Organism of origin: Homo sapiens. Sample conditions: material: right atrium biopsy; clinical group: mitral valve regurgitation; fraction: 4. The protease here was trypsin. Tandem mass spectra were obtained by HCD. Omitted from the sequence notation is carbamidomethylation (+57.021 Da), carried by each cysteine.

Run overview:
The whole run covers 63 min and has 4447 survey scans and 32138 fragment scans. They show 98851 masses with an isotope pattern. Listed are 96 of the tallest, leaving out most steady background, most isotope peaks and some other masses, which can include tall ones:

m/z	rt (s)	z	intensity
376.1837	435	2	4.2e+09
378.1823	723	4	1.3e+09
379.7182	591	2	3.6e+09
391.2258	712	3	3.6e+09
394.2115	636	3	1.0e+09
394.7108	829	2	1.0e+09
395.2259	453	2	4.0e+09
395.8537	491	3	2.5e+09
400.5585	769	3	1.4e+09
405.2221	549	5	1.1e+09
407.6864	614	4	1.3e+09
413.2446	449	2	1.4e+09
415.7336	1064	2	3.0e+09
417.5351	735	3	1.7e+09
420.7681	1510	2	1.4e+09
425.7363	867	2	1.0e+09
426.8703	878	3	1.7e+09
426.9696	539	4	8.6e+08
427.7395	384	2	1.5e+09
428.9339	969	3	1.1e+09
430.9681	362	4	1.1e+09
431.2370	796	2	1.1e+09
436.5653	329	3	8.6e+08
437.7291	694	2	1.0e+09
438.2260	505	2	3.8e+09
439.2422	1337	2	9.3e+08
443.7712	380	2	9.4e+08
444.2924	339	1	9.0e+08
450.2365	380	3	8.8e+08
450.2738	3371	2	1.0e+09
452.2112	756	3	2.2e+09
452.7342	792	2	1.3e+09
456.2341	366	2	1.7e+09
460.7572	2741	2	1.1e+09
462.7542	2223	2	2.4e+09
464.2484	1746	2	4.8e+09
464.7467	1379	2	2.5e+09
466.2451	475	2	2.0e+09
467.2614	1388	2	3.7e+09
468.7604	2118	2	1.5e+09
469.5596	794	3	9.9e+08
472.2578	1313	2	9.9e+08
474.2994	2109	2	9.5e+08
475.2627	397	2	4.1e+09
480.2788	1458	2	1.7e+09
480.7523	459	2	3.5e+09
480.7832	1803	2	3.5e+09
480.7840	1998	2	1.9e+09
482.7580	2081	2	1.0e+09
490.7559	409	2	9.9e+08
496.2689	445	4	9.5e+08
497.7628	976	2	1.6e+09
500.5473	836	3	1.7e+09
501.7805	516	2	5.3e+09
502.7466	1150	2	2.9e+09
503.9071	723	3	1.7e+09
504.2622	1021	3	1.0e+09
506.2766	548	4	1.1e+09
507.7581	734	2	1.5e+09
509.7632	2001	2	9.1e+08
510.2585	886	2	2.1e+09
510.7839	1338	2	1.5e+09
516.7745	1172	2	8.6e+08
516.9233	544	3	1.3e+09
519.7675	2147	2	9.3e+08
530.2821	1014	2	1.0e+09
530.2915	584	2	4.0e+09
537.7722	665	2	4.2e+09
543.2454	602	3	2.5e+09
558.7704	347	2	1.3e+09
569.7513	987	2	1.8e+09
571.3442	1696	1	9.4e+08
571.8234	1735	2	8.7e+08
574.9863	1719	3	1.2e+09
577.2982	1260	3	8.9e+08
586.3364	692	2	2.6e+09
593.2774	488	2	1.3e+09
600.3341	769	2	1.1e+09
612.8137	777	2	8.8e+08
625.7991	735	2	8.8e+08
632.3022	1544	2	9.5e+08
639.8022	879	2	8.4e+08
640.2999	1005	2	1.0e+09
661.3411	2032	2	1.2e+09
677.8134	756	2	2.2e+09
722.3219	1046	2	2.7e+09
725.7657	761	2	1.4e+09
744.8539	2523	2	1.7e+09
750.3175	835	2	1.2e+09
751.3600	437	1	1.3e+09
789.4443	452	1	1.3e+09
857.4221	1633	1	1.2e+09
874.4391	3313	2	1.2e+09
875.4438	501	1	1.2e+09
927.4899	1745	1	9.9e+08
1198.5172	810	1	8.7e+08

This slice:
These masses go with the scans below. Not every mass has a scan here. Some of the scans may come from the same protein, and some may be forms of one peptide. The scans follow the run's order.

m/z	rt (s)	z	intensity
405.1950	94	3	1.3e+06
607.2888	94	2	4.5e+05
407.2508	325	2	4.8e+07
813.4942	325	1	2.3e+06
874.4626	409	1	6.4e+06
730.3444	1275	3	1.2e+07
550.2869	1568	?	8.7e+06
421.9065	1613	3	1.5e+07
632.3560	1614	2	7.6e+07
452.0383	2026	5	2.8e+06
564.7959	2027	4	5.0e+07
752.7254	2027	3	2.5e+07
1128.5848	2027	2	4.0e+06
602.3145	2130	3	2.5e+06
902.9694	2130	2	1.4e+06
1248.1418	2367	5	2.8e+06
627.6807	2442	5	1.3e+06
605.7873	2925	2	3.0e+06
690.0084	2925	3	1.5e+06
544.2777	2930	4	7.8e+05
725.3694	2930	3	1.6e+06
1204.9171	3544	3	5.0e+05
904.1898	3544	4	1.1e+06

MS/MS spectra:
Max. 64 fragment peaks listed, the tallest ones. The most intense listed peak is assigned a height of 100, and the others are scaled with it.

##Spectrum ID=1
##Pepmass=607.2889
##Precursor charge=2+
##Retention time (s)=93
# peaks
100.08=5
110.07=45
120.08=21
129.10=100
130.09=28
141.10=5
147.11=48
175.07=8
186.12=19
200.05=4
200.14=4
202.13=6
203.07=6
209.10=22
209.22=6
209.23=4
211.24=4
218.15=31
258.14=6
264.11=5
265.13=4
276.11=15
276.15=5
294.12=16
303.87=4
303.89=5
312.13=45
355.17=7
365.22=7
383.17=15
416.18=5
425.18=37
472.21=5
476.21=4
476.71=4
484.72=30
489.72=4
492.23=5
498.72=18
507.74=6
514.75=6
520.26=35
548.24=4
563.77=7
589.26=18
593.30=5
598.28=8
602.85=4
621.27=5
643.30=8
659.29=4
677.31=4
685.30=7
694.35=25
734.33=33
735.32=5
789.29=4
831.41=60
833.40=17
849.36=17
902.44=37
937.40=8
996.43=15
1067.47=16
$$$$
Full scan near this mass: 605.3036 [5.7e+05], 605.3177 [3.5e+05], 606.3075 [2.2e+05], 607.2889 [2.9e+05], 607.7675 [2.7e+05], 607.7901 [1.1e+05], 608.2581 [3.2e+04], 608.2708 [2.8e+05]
Rank 1: SSHAHTNNFAK
P(correct): 99%
Other possibilities: nothing close
Annotation:
immonium H 110.07
immonium F 120.08
y(1)-H2O 129.10
y(1)-NH3 130.09
y(1) 147.11
b(2) 175.07
y(2)-H2O 200.14
internal HA 209.10
y(2) 218.15
b(3)-H2O 294.12
b(3) 312.13
a(4) 355.17
y(3) 365.22
b(4) 383.17
b(8)-H2O^2 416.18
b(8)^2 425.18
b(9)^2 498.72
y(9)^2 520.26
y(10)^2 563.77
y(5) 593.30
parent-H2O^2 598.28
b(6) 621.27
y(6) 694.35
b(7) 735.32
y(7) 831.41
b(8) 849.36
y(8) 902.44
b(9) 996.43
b(10) 1067.47

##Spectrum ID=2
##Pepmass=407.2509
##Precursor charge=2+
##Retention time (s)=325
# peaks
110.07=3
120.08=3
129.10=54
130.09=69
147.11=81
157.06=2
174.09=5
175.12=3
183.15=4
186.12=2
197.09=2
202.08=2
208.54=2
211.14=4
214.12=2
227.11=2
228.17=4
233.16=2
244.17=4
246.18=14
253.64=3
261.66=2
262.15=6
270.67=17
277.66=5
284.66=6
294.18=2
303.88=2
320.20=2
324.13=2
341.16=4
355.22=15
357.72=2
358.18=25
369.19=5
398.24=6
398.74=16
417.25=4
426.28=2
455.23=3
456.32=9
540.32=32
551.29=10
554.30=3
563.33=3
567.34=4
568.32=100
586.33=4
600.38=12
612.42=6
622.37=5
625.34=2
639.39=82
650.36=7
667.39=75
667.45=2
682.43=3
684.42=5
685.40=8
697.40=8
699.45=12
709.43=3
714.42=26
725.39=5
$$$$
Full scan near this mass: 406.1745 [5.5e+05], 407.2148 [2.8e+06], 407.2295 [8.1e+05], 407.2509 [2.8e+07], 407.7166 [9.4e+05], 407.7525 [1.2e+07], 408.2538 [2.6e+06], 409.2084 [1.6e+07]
Rank 1: NSRPLVK
P(correct): 99%
Other possibilities: nothing close
Annotation:
y(1)-H2O 129.10
y(1)-NH3 130.09
y(1) 147.11
a(2) 174.09
internal PL-CO 183.15
b(2) 202.08
internal PL 211.14
y(2)-H2O 228.17
y(2) 246.18
b(5)^2 284.66
b(3)-NH3 341.16
b(3) 358.18
parent-H2O^2 398.24
parent-NH3^2 398.74
b(4) 455.23
y(4) 456.32
a(5) 540.32
b(5)-NH3 551.29
b(5) 568.32
y(5) 612.42
a(6) 639.39
b(6)-NH3 650.36
b(6) 667.39
y(6)-NH3 682.43
y(6) 699.45

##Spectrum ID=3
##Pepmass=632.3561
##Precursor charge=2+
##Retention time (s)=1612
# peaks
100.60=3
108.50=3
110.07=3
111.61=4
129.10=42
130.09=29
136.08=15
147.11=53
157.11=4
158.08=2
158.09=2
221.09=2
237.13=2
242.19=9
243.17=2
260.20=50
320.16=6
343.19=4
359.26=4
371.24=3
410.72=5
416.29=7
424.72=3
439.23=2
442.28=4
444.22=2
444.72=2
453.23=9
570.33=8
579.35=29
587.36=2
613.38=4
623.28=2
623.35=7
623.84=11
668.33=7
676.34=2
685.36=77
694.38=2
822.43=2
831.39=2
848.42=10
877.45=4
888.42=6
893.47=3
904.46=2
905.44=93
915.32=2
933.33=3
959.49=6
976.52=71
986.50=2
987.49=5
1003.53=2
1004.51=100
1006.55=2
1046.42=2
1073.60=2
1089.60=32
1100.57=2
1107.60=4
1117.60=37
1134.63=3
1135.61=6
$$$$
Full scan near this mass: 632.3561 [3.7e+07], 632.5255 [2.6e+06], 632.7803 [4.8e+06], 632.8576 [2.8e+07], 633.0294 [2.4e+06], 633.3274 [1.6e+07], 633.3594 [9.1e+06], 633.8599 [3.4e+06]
Rank 1: RTIAQDYGVLK
P(correct): 99%
Other possibilities: nothing close
Annotation:
y(1)-H2O 129.10
y(1)-NH3 130.09
immonium Y 136.08
y(1) 147.11
internal YG 221.09
y(2)-H2O 242.19
y(2)-NH3 243.17
y(2) 260.20
internal YGV 320.16
b(6)^2 343.19
y(3) 359.26
b(3) 371.24
y(4) 416.29
b(7)^2 424.72
b(4) 442.28
b(8)-H2O^2 444.22
b(8)-NH3^2 444.72
b(8)^2 453.23
b(5) 570.33
y(5) 579.35
parent-H2O^2 623.35
parent-NH3^2 623.84
b(6)-NH3 668.33
b(6) 685.36
y(6) 694.38
y(7) 822.43
b(7)-NH3 831.39
b(7) 848.42
a(8) 877.45
b(8)-NH3 888.42
y(8) 893.47
b(8) 905.44
a(9) 976.52
b(9)-H2O 986.50
b(9)-NH3 987.49
b(9) 1004.51
y(9) 1006.55
a(10) 1089.60
b(10)-NH3 1100.57
y(10) 1107.60
b(10) 1117.60

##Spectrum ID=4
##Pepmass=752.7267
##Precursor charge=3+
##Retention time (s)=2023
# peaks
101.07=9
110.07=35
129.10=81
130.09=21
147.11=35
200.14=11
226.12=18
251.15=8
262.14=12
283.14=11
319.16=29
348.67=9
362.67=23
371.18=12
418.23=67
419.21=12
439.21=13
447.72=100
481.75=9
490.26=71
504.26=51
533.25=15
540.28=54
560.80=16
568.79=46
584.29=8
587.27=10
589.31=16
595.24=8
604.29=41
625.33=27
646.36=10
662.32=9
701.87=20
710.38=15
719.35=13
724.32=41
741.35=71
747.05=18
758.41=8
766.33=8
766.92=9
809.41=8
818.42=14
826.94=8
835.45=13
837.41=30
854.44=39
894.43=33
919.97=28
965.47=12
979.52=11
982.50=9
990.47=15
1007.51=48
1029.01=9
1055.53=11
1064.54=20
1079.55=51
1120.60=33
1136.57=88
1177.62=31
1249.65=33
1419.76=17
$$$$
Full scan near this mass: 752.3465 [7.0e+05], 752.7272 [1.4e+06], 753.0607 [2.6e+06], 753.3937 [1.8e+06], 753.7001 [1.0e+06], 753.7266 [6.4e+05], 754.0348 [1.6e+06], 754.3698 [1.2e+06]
Rank 1: KAEEEHLGILGPQLHADVGDK
P(correct): 99%
Other possibilities: nothing close
Annotation:
immonium Q 101.07
immonium H 110.07
y(1)-H2O 129.10
y(1)-NH3 130.09
y(1) 147.11
b(2) 200.14
internal PQ 226.12
internal HL 251.15
y(2) 262.14
internal GPQ 283.14
y(3) 319.16
b(6)^2 362.67
y(7)^2 371.18
y(4) 418.23
b(7)^2 419.21
b(8)-NH3^2 439.21
b(8)^2 447.72
b(9)^2 504.26
y(10)^2 540.28
b(10)^2 560.80
y(11)^2 568.79
b(5) 587.27
b(11)^2 589.31
y(6) 604.29
y(12)^2 625.33
internal PQLHAD 662.32
b(13)^2 701.87
y(14)^2 710.38
b(6) 724.32
y(7) 741.35
parent-NH3^3 747.05
b(14)^2 758.41
y(15)^2 766.92
a(7) 809.41
b(15)^2 826.94
y(16)^2 835.45
b(7) 837.41
y(8) 854.44
b(8) 894.43
b(17)^2 919.97
y(9)-NH3 965.47
a(9) 979.52
y(9) 982.50
b(9) 1007.51
y(19)^2 1029.01
b(20)^2 1055.53
y(20)^2 1064.54
y(10) 1079.55
b(10) 1120.60
y(11) 1136.57
b(11) 1177.62
y(12) 1249.65
y(14) 1419.76

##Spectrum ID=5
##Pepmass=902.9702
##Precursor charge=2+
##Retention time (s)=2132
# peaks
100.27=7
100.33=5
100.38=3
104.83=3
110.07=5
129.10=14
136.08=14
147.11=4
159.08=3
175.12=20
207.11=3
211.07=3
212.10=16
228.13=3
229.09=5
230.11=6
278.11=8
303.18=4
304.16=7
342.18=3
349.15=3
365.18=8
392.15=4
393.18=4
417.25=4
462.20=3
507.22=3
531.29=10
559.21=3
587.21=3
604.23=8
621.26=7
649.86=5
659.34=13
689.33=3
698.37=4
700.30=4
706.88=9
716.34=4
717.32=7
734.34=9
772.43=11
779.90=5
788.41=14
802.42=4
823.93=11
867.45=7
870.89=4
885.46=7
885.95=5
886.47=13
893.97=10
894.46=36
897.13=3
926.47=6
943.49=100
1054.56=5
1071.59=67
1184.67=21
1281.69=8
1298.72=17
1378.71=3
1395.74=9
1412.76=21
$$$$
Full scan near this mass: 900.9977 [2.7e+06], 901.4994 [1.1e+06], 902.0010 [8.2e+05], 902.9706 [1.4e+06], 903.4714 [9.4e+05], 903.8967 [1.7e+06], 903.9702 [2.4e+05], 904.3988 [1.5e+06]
Rank 1: ASAYNNLKGNLQNLER
P(correct): 99%
Other possibilities: nothing close
Annotation:
immonium Y 136.08
b(2) 159.08
y(1) 175.12
b(3)-H2O 212.10
internal NL 228.13
internal NN 229.09
b(3) 230.11
internal YN 278.11
y(2) 304.16
internal NNL 342.18
internal AYN 349.15
a(4) 365.18
internal YNN 392.15
b(4) 393.18
y(3) 417.25
b(5) 507.22
y(4) 531.29
b(6)-NH3 604.23
b(6) 621.26
y(11)^2 649.86
y(5) 659.34
y(12)-NH3^2 698.37
y(12)^2 706.88
b(7)-H2O 716.34
b(7)-NH3 717.32
b(7) 734.34
y(6) 772.43
y(13)-NH3^2 779.90
y(13)^2 788.41
y(14)^2 823.93
y(15)^2 867.45
y(7) 886.47
parent-H2O^2 893.97
parent-NH3^2 894.46
y(8)-NH3 926.47
y(8) 943.49
y(9)-NH3 1054.56
y(9) 1071.59
y(10) 1184.67
y(11)-NH3 1281.69
y(11) 1298.72
y(12)-NH3 1395.74
y(12) 1412.76

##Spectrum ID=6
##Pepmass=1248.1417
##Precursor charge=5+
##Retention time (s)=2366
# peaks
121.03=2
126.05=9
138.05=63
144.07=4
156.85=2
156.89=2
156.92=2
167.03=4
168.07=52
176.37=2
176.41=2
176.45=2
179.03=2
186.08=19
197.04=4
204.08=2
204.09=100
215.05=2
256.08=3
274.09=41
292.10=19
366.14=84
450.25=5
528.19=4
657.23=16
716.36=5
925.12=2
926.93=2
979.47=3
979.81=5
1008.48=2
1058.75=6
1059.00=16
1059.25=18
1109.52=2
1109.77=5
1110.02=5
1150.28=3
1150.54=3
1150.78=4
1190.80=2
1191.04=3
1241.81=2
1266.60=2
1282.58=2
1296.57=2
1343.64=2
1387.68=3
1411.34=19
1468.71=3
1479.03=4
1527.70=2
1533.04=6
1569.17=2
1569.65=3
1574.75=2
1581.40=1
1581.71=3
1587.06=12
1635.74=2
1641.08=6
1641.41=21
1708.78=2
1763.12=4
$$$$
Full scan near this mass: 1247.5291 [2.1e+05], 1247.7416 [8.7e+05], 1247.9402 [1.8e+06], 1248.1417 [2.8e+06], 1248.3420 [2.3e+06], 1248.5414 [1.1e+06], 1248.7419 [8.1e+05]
Rank 1: none found

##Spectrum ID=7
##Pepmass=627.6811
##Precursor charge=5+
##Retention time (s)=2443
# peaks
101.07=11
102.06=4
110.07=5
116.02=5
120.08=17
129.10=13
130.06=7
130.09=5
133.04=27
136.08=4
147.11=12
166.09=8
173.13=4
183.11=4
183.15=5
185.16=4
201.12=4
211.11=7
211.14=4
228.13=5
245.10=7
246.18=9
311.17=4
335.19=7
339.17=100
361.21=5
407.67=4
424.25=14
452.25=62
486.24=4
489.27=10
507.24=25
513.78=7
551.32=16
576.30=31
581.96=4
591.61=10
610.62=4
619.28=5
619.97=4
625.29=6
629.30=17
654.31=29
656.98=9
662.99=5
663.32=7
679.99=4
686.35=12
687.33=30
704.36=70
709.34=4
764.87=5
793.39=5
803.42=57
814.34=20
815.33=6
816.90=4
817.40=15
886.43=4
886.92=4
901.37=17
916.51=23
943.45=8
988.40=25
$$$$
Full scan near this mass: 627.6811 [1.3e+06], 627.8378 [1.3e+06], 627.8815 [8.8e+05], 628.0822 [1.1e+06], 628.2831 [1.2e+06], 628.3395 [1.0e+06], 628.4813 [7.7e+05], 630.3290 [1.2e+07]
Rank 1: LPM(+15.99)PNLKDELHHSGWNTCSSCFGDSTK
P(correct): 99%
Other possibilities: nothing close
Annotation:
immonium E 102.06
immonium H 110.07
immonium F 120.08
y(1)-H2O 129.10
y(1)-NH3 130.09
immonium C(cam) 133.04
y(1) 147.11
a(2) 183.15
b(2) 211.14
y(3) 335.19
y(7)^2 407.67
y(5) 507.24
b(16)^3 629.30
y(6) 654.31
b(17)^3 662.99
b(17)^3 13C 663.32
b(14)^2 793.39
y(7) 814.34
b(15)^2 886.43
y(8) 901.37
b(16)^2 943.45
y(9) 988.40

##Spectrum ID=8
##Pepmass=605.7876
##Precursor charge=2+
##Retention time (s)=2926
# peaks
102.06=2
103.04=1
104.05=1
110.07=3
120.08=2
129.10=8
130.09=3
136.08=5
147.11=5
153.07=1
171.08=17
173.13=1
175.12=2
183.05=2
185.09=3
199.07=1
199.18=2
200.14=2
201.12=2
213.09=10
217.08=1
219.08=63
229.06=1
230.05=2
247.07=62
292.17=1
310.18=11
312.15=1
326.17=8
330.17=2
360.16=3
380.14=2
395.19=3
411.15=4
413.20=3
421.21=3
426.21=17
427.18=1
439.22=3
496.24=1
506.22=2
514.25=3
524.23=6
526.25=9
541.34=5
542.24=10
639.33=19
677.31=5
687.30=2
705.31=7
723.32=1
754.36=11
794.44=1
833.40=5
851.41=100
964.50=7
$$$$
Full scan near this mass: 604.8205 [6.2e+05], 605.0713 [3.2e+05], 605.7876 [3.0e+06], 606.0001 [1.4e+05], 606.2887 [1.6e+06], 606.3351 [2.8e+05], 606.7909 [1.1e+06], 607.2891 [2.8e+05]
Rank 1: DMIPDLSEYK
P(correct): 99%
Other possibilities: nothing close
Annotation:
immonium E 102.06
immonium M 104.05
y(1)-H2O 129.10
y(1)-NH3 130.09
immonium Y 136.08
y(1) 147.11
internal LS-CO 173.13
internal PD-CO 185.09
internal SE-H2O 199.07
internal LS 201.12
internal PD 213.09
internal SE 217.08
a(2) 219.08
b(2)-H2O 229.06
b(2) 247.07
y(2)-H2O 292.17
y(2) 310.18
internal LSE-H2O 312.15
internal IPD 326.17
internal LSE 330.17
b(3) 360.16
internal SEY 380.14
internal PDLS 413.20
y(3)-H2O 421.21
y(7)^2 426.21
y(3) 439.22
y(4) 526.25
internal PDLSE 542.24
y(5) 639.33
internal PDLSEY 705.31
y(6) 754.36
y(7)-H2O 833.40
y(7) 851.41
y(8) 964.50

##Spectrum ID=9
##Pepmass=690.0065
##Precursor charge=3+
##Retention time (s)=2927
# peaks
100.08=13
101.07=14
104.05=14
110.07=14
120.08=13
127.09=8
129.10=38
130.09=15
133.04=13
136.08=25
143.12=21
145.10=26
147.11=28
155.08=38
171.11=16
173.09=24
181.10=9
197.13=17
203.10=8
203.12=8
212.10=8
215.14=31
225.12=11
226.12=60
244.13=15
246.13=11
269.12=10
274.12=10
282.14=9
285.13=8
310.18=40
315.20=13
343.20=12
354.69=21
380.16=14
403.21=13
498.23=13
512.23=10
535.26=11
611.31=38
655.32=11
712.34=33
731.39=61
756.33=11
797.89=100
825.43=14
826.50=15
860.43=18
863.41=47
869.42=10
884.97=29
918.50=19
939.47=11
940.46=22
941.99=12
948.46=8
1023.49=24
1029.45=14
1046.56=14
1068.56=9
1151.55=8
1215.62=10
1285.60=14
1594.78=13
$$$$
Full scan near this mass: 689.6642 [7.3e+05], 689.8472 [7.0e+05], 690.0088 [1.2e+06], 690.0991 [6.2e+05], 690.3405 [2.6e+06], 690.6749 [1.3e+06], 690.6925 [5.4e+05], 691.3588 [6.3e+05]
Rank 1: ATAVMPD(-18.01)GQFKDISLSDYK
P(correct): 85%
Other possibilities: another sequence or form [15%]
Annotation:
immonium Q 101.07
immonium M 104.05
immonium F 120.08
y(1)-H2O 129.10
y(1)-NH3 130.09
immonium Y 136.08
internal AV-CO 143.12
a(2) 145.10
y(1) 147.11
b(2)-H2O 155.08
internal AV 171.11
b(2) 173.09
b(3)-H2O 226.12
b(3) 244.13
y(2) 310.18
a(4) 315.20
b(4) 343.20
internal PD(-18.01)GQ 380.16
y(4) 512.23
internal PD(-18.01)GQFK 655.32
y(6) 712.34
y(14)^2 797.89
y(7) 825.43
y(15)^2 863.41
y(8) 940.46
y(17)^2 948.46
y(9) 1068.56
y(10) 1215.62
y(14) 1594.78

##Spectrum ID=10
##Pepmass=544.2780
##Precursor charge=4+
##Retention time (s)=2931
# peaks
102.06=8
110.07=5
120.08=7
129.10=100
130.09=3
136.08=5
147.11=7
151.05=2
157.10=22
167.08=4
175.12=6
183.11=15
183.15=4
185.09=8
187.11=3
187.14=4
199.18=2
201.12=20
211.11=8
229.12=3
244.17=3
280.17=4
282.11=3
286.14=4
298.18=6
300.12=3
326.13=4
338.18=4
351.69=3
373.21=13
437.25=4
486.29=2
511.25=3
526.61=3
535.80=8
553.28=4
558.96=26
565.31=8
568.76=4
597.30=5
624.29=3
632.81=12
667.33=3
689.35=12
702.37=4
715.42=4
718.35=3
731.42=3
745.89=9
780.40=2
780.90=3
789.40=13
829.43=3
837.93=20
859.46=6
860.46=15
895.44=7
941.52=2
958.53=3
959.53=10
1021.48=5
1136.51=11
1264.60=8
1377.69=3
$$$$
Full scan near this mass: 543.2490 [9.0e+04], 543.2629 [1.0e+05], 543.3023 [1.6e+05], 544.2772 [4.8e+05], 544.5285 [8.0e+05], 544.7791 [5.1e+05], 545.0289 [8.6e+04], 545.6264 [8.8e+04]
Rank 1: GVEVDPSLIKDTW(+31.99)HQVYR
P(correct): 90%
Other possibilities: nothing close
Annotation:
immonium E 102.06
immonium H 110.07
a(2) 129.10
immonium Y 136.08
b(2) 157.10
internal PS-H2O 167.08
y(1) 175.12
internal SL-H2O 183.11
internal PS 185.09
internal SL 201.12
internal VE-H2O 211.11
internal VE 229.12
internal PSL-H2O 280.17
internal DPS-H2O 282.11
b(3) 286.14
internal PSL 298.18
internal DPS 300.12
y(2) 338.18
y(5)^2 351.69
y(3) 437.25
y(7)^2 511.25
y(12)^3 526.61
y(13)^3 558.96
y(4) 565.31
y(8)^2 568.76
y(9)-NH3^2 624.29
y(9)^2 632.81
b(17)^3 667.33
y(10)^2 689.35
y(5) 702.37
y(11)^2 745.89
y(12)-H2O^2 780.40
y(12)-NH3^2 780.90
y(12)^2 789.40
y(13)^2 837.93
y(14)^2 895.44
y(7) 1021.48
y(8) 1136.51
y(9) 1264.60
y(10) 1377.69

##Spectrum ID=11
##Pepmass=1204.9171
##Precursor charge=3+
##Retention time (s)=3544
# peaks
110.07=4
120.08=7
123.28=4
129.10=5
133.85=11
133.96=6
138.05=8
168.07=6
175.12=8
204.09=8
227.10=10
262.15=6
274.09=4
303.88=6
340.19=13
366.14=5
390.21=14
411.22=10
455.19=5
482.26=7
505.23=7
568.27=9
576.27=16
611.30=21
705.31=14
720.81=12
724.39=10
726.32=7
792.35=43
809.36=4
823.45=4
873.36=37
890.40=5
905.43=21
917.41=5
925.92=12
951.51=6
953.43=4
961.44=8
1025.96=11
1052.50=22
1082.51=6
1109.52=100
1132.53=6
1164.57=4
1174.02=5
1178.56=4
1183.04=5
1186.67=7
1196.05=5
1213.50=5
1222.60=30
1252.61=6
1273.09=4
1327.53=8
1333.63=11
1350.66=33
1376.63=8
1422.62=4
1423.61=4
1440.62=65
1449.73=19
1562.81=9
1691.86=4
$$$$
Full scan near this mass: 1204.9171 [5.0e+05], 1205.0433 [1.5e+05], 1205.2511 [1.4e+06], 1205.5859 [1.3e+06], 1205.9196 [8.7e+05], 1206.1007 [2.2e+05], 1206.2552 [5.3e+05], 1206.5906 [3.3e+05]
Rank 1: HLSCDLM(+15.99)PNENIPELAAELVQLGFISEADQSR
P(correct): 99%
Other possibilities: nothing close
Annotation:
immonium H 110.07
immonium F 120.08
y(1) 175.12
internal PE 227.10
y(2) 262.15
internal IPE 340.19
y(3) 390.21
internal PELA 411.22
internal PNEN 455.19
internal PELAA 482.26
y(4) 505.23
internal PNENI 568.27
y(5) 576.27
internal PELAAE 611.30
y(6) 705.31
b(12)^2 720.81
b(6) 726.32
y(7) 792.35
b(7)-CH4SO 809.36
b(7) 873.36
b(15)^2 890.40
y(8) 905.43
b(16)-NH3^2 917.41
b(16)^2 925.92
b(17)^2 961.44
b(18)^2 1025.96
y(9) 1052.50
b(19)^2 1082.51
y(10) 1109.52
b(10) 1213.50
y(11) 1222.60
b(22)^2 1252.61
b(11) 1327.53
y(12)-NH3 1333.63
y(12) 1350.66
b(12)-CH4SO 1376.63
b(12)-H2O 1422.62
b(12)-NH3 1423.61
b(12) 1440.62
y(13) 1449.73
y(14) 1562.81
y(15) 1691.86

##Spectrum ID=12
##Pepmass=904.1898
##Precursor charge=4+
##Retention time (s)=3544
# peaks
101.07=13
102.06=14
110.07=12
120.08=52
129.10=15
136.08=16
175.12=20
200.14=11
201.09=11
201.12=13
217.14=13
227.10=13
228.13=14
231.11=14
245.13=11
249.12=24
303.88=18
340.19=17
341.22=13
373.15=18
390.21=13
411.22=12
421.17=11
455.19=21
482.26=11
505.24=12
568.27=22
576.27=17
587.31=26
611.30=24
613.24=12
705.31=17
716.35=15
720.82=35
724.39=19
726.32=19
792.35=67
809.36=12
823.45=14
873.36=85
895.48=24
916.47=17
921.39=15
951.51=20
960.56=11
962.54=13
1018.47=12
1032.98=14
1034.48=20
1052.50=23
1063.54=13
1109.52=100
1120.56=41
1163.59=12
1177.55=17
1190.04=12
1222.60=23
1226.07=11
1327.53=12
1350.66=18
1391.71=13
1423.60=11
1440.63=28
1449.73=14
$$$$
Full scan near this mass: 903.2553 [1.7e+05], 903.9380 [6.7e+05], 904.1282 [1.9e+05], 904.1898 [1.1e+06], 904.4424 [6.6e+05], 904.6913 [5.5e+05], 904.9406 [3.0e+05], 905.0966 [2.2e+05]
Rank 1: HLSCDLM(+15.99)PNENIPELAAELVQLGFISEADQSR picked at isotope +1
P(correct): 99%
Other possibilities: nothing close
Annotation:
immonium Q 101.07
immonium E 102.06
immonium H 110.07
immonium F 120.08
y(1) 175.12
internal NI-CO 200.14
internal AE 201.09
internal LS 201.12
internal PE 227.10
internal NI 228.13
internal IPE 340.19
internal LVQ 341.22
y(3) 390.21
internal PELA 411.22
internal PNEN 455.19
internal PELAA 482.26
y(4) 505.24
internal PNENI 568.27
y(5) 576.27
internal PELAAE 611.30
b(5) 613.24
y(6) 705.31
b(12)^2 720.82
b(6) 726.32
y(7) 792.35
b(7)-CH4SO 809.36
b(7) 873.36
y(9)-H2O 1034.48
y(9) 1052.50
y(10) 1109.52
y(11) 1222.60
b(11) 1327.53
y(12) 1350.66
b(12)-NH3 1423.60
b(12) 1440.63
y(13) 1449.73

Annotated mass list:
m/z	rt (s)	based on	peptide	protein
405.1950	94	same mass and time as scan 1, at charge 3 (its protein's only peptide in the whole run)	SSHAHTNNFAK	ADAM23 (rests on one peptide)
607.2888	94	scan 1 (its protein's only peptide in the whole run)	SSHAHTNNFAK	ADAM23 (rests on one peptide)
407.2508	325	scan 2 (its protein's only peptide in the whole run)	NSRPLVK	UFD1 (rests on one peptide)
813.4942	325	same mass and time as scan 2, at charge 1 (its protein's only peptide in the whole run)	NSRPLVK	UFD1 (rests on one peptide)
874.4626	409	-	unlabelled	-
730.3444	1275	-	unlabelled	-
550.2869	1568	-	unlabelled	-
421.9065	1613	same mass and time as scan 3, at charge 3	RTIAQDYGVLK	PRDX1
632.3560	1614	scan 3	RTIAQDYGVLK	PRDX1
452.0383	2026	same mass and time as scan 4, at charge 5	KAEEEHLGILGPQLHADVGDK	CP
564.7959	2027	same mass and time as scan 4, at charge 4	KAEEEHLGILGPQLHADVGDK	CP
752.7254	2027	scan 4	KAEEEHLGILGPQLHADVGDK	CP
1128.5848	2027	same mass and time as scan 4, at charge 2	KAEEEHLGILGPQLHADVGDK	CP
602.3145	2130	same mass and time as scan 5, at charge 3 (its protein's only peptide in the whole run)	ASAYNNLKGNLQNLER	ATP6V1C1 (rests on one peptide)
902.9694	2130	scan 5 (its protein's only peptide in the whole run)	ASAYNNLKGNLQNLER	ATP6V1C1 (rests on one peptide)
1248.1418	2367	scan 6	unlabelled	-
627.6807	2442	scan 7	LPM(+15.99)PNLKDELHHSGWNTCSSCFGDSTK	SELENBP1
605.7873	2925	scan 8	DMIPDLSEYK	OPA1
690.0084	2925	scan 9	ATAVMPD(-18.01)GQFKDISLSDYK	PRDX1
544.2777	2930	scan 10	GVEVDPSLIKDTW(+31.99)HQVYR	OPA1
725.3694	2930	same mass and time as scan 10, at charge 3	GVEVDPSLIKDTW(+31.99)HQVYR	OPA1
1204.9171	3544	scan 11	HLSCDLM(+15.99)PNENIPELAAELVQLGFISEADQSR	NRBP1
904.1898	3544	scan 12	HLSCDLM(+15.99)PNENIPELAAELVQLGFISEADQSR picked at isotope +1	NRBP1

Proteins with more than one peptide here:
- Scans 3 and 9: 2 peptides of Peroxiredoxin-1 (PRDX1, Q06830). These scans cover residues 17-35 and 110-120 of its 199 residues.
- Scans 8 and 10: 2 peptides of Dynamin-like GTPase OPA1, mitochondrial (OPA1, O60313). These scans cover residues 124-133 and 825-842 of its 960 residues.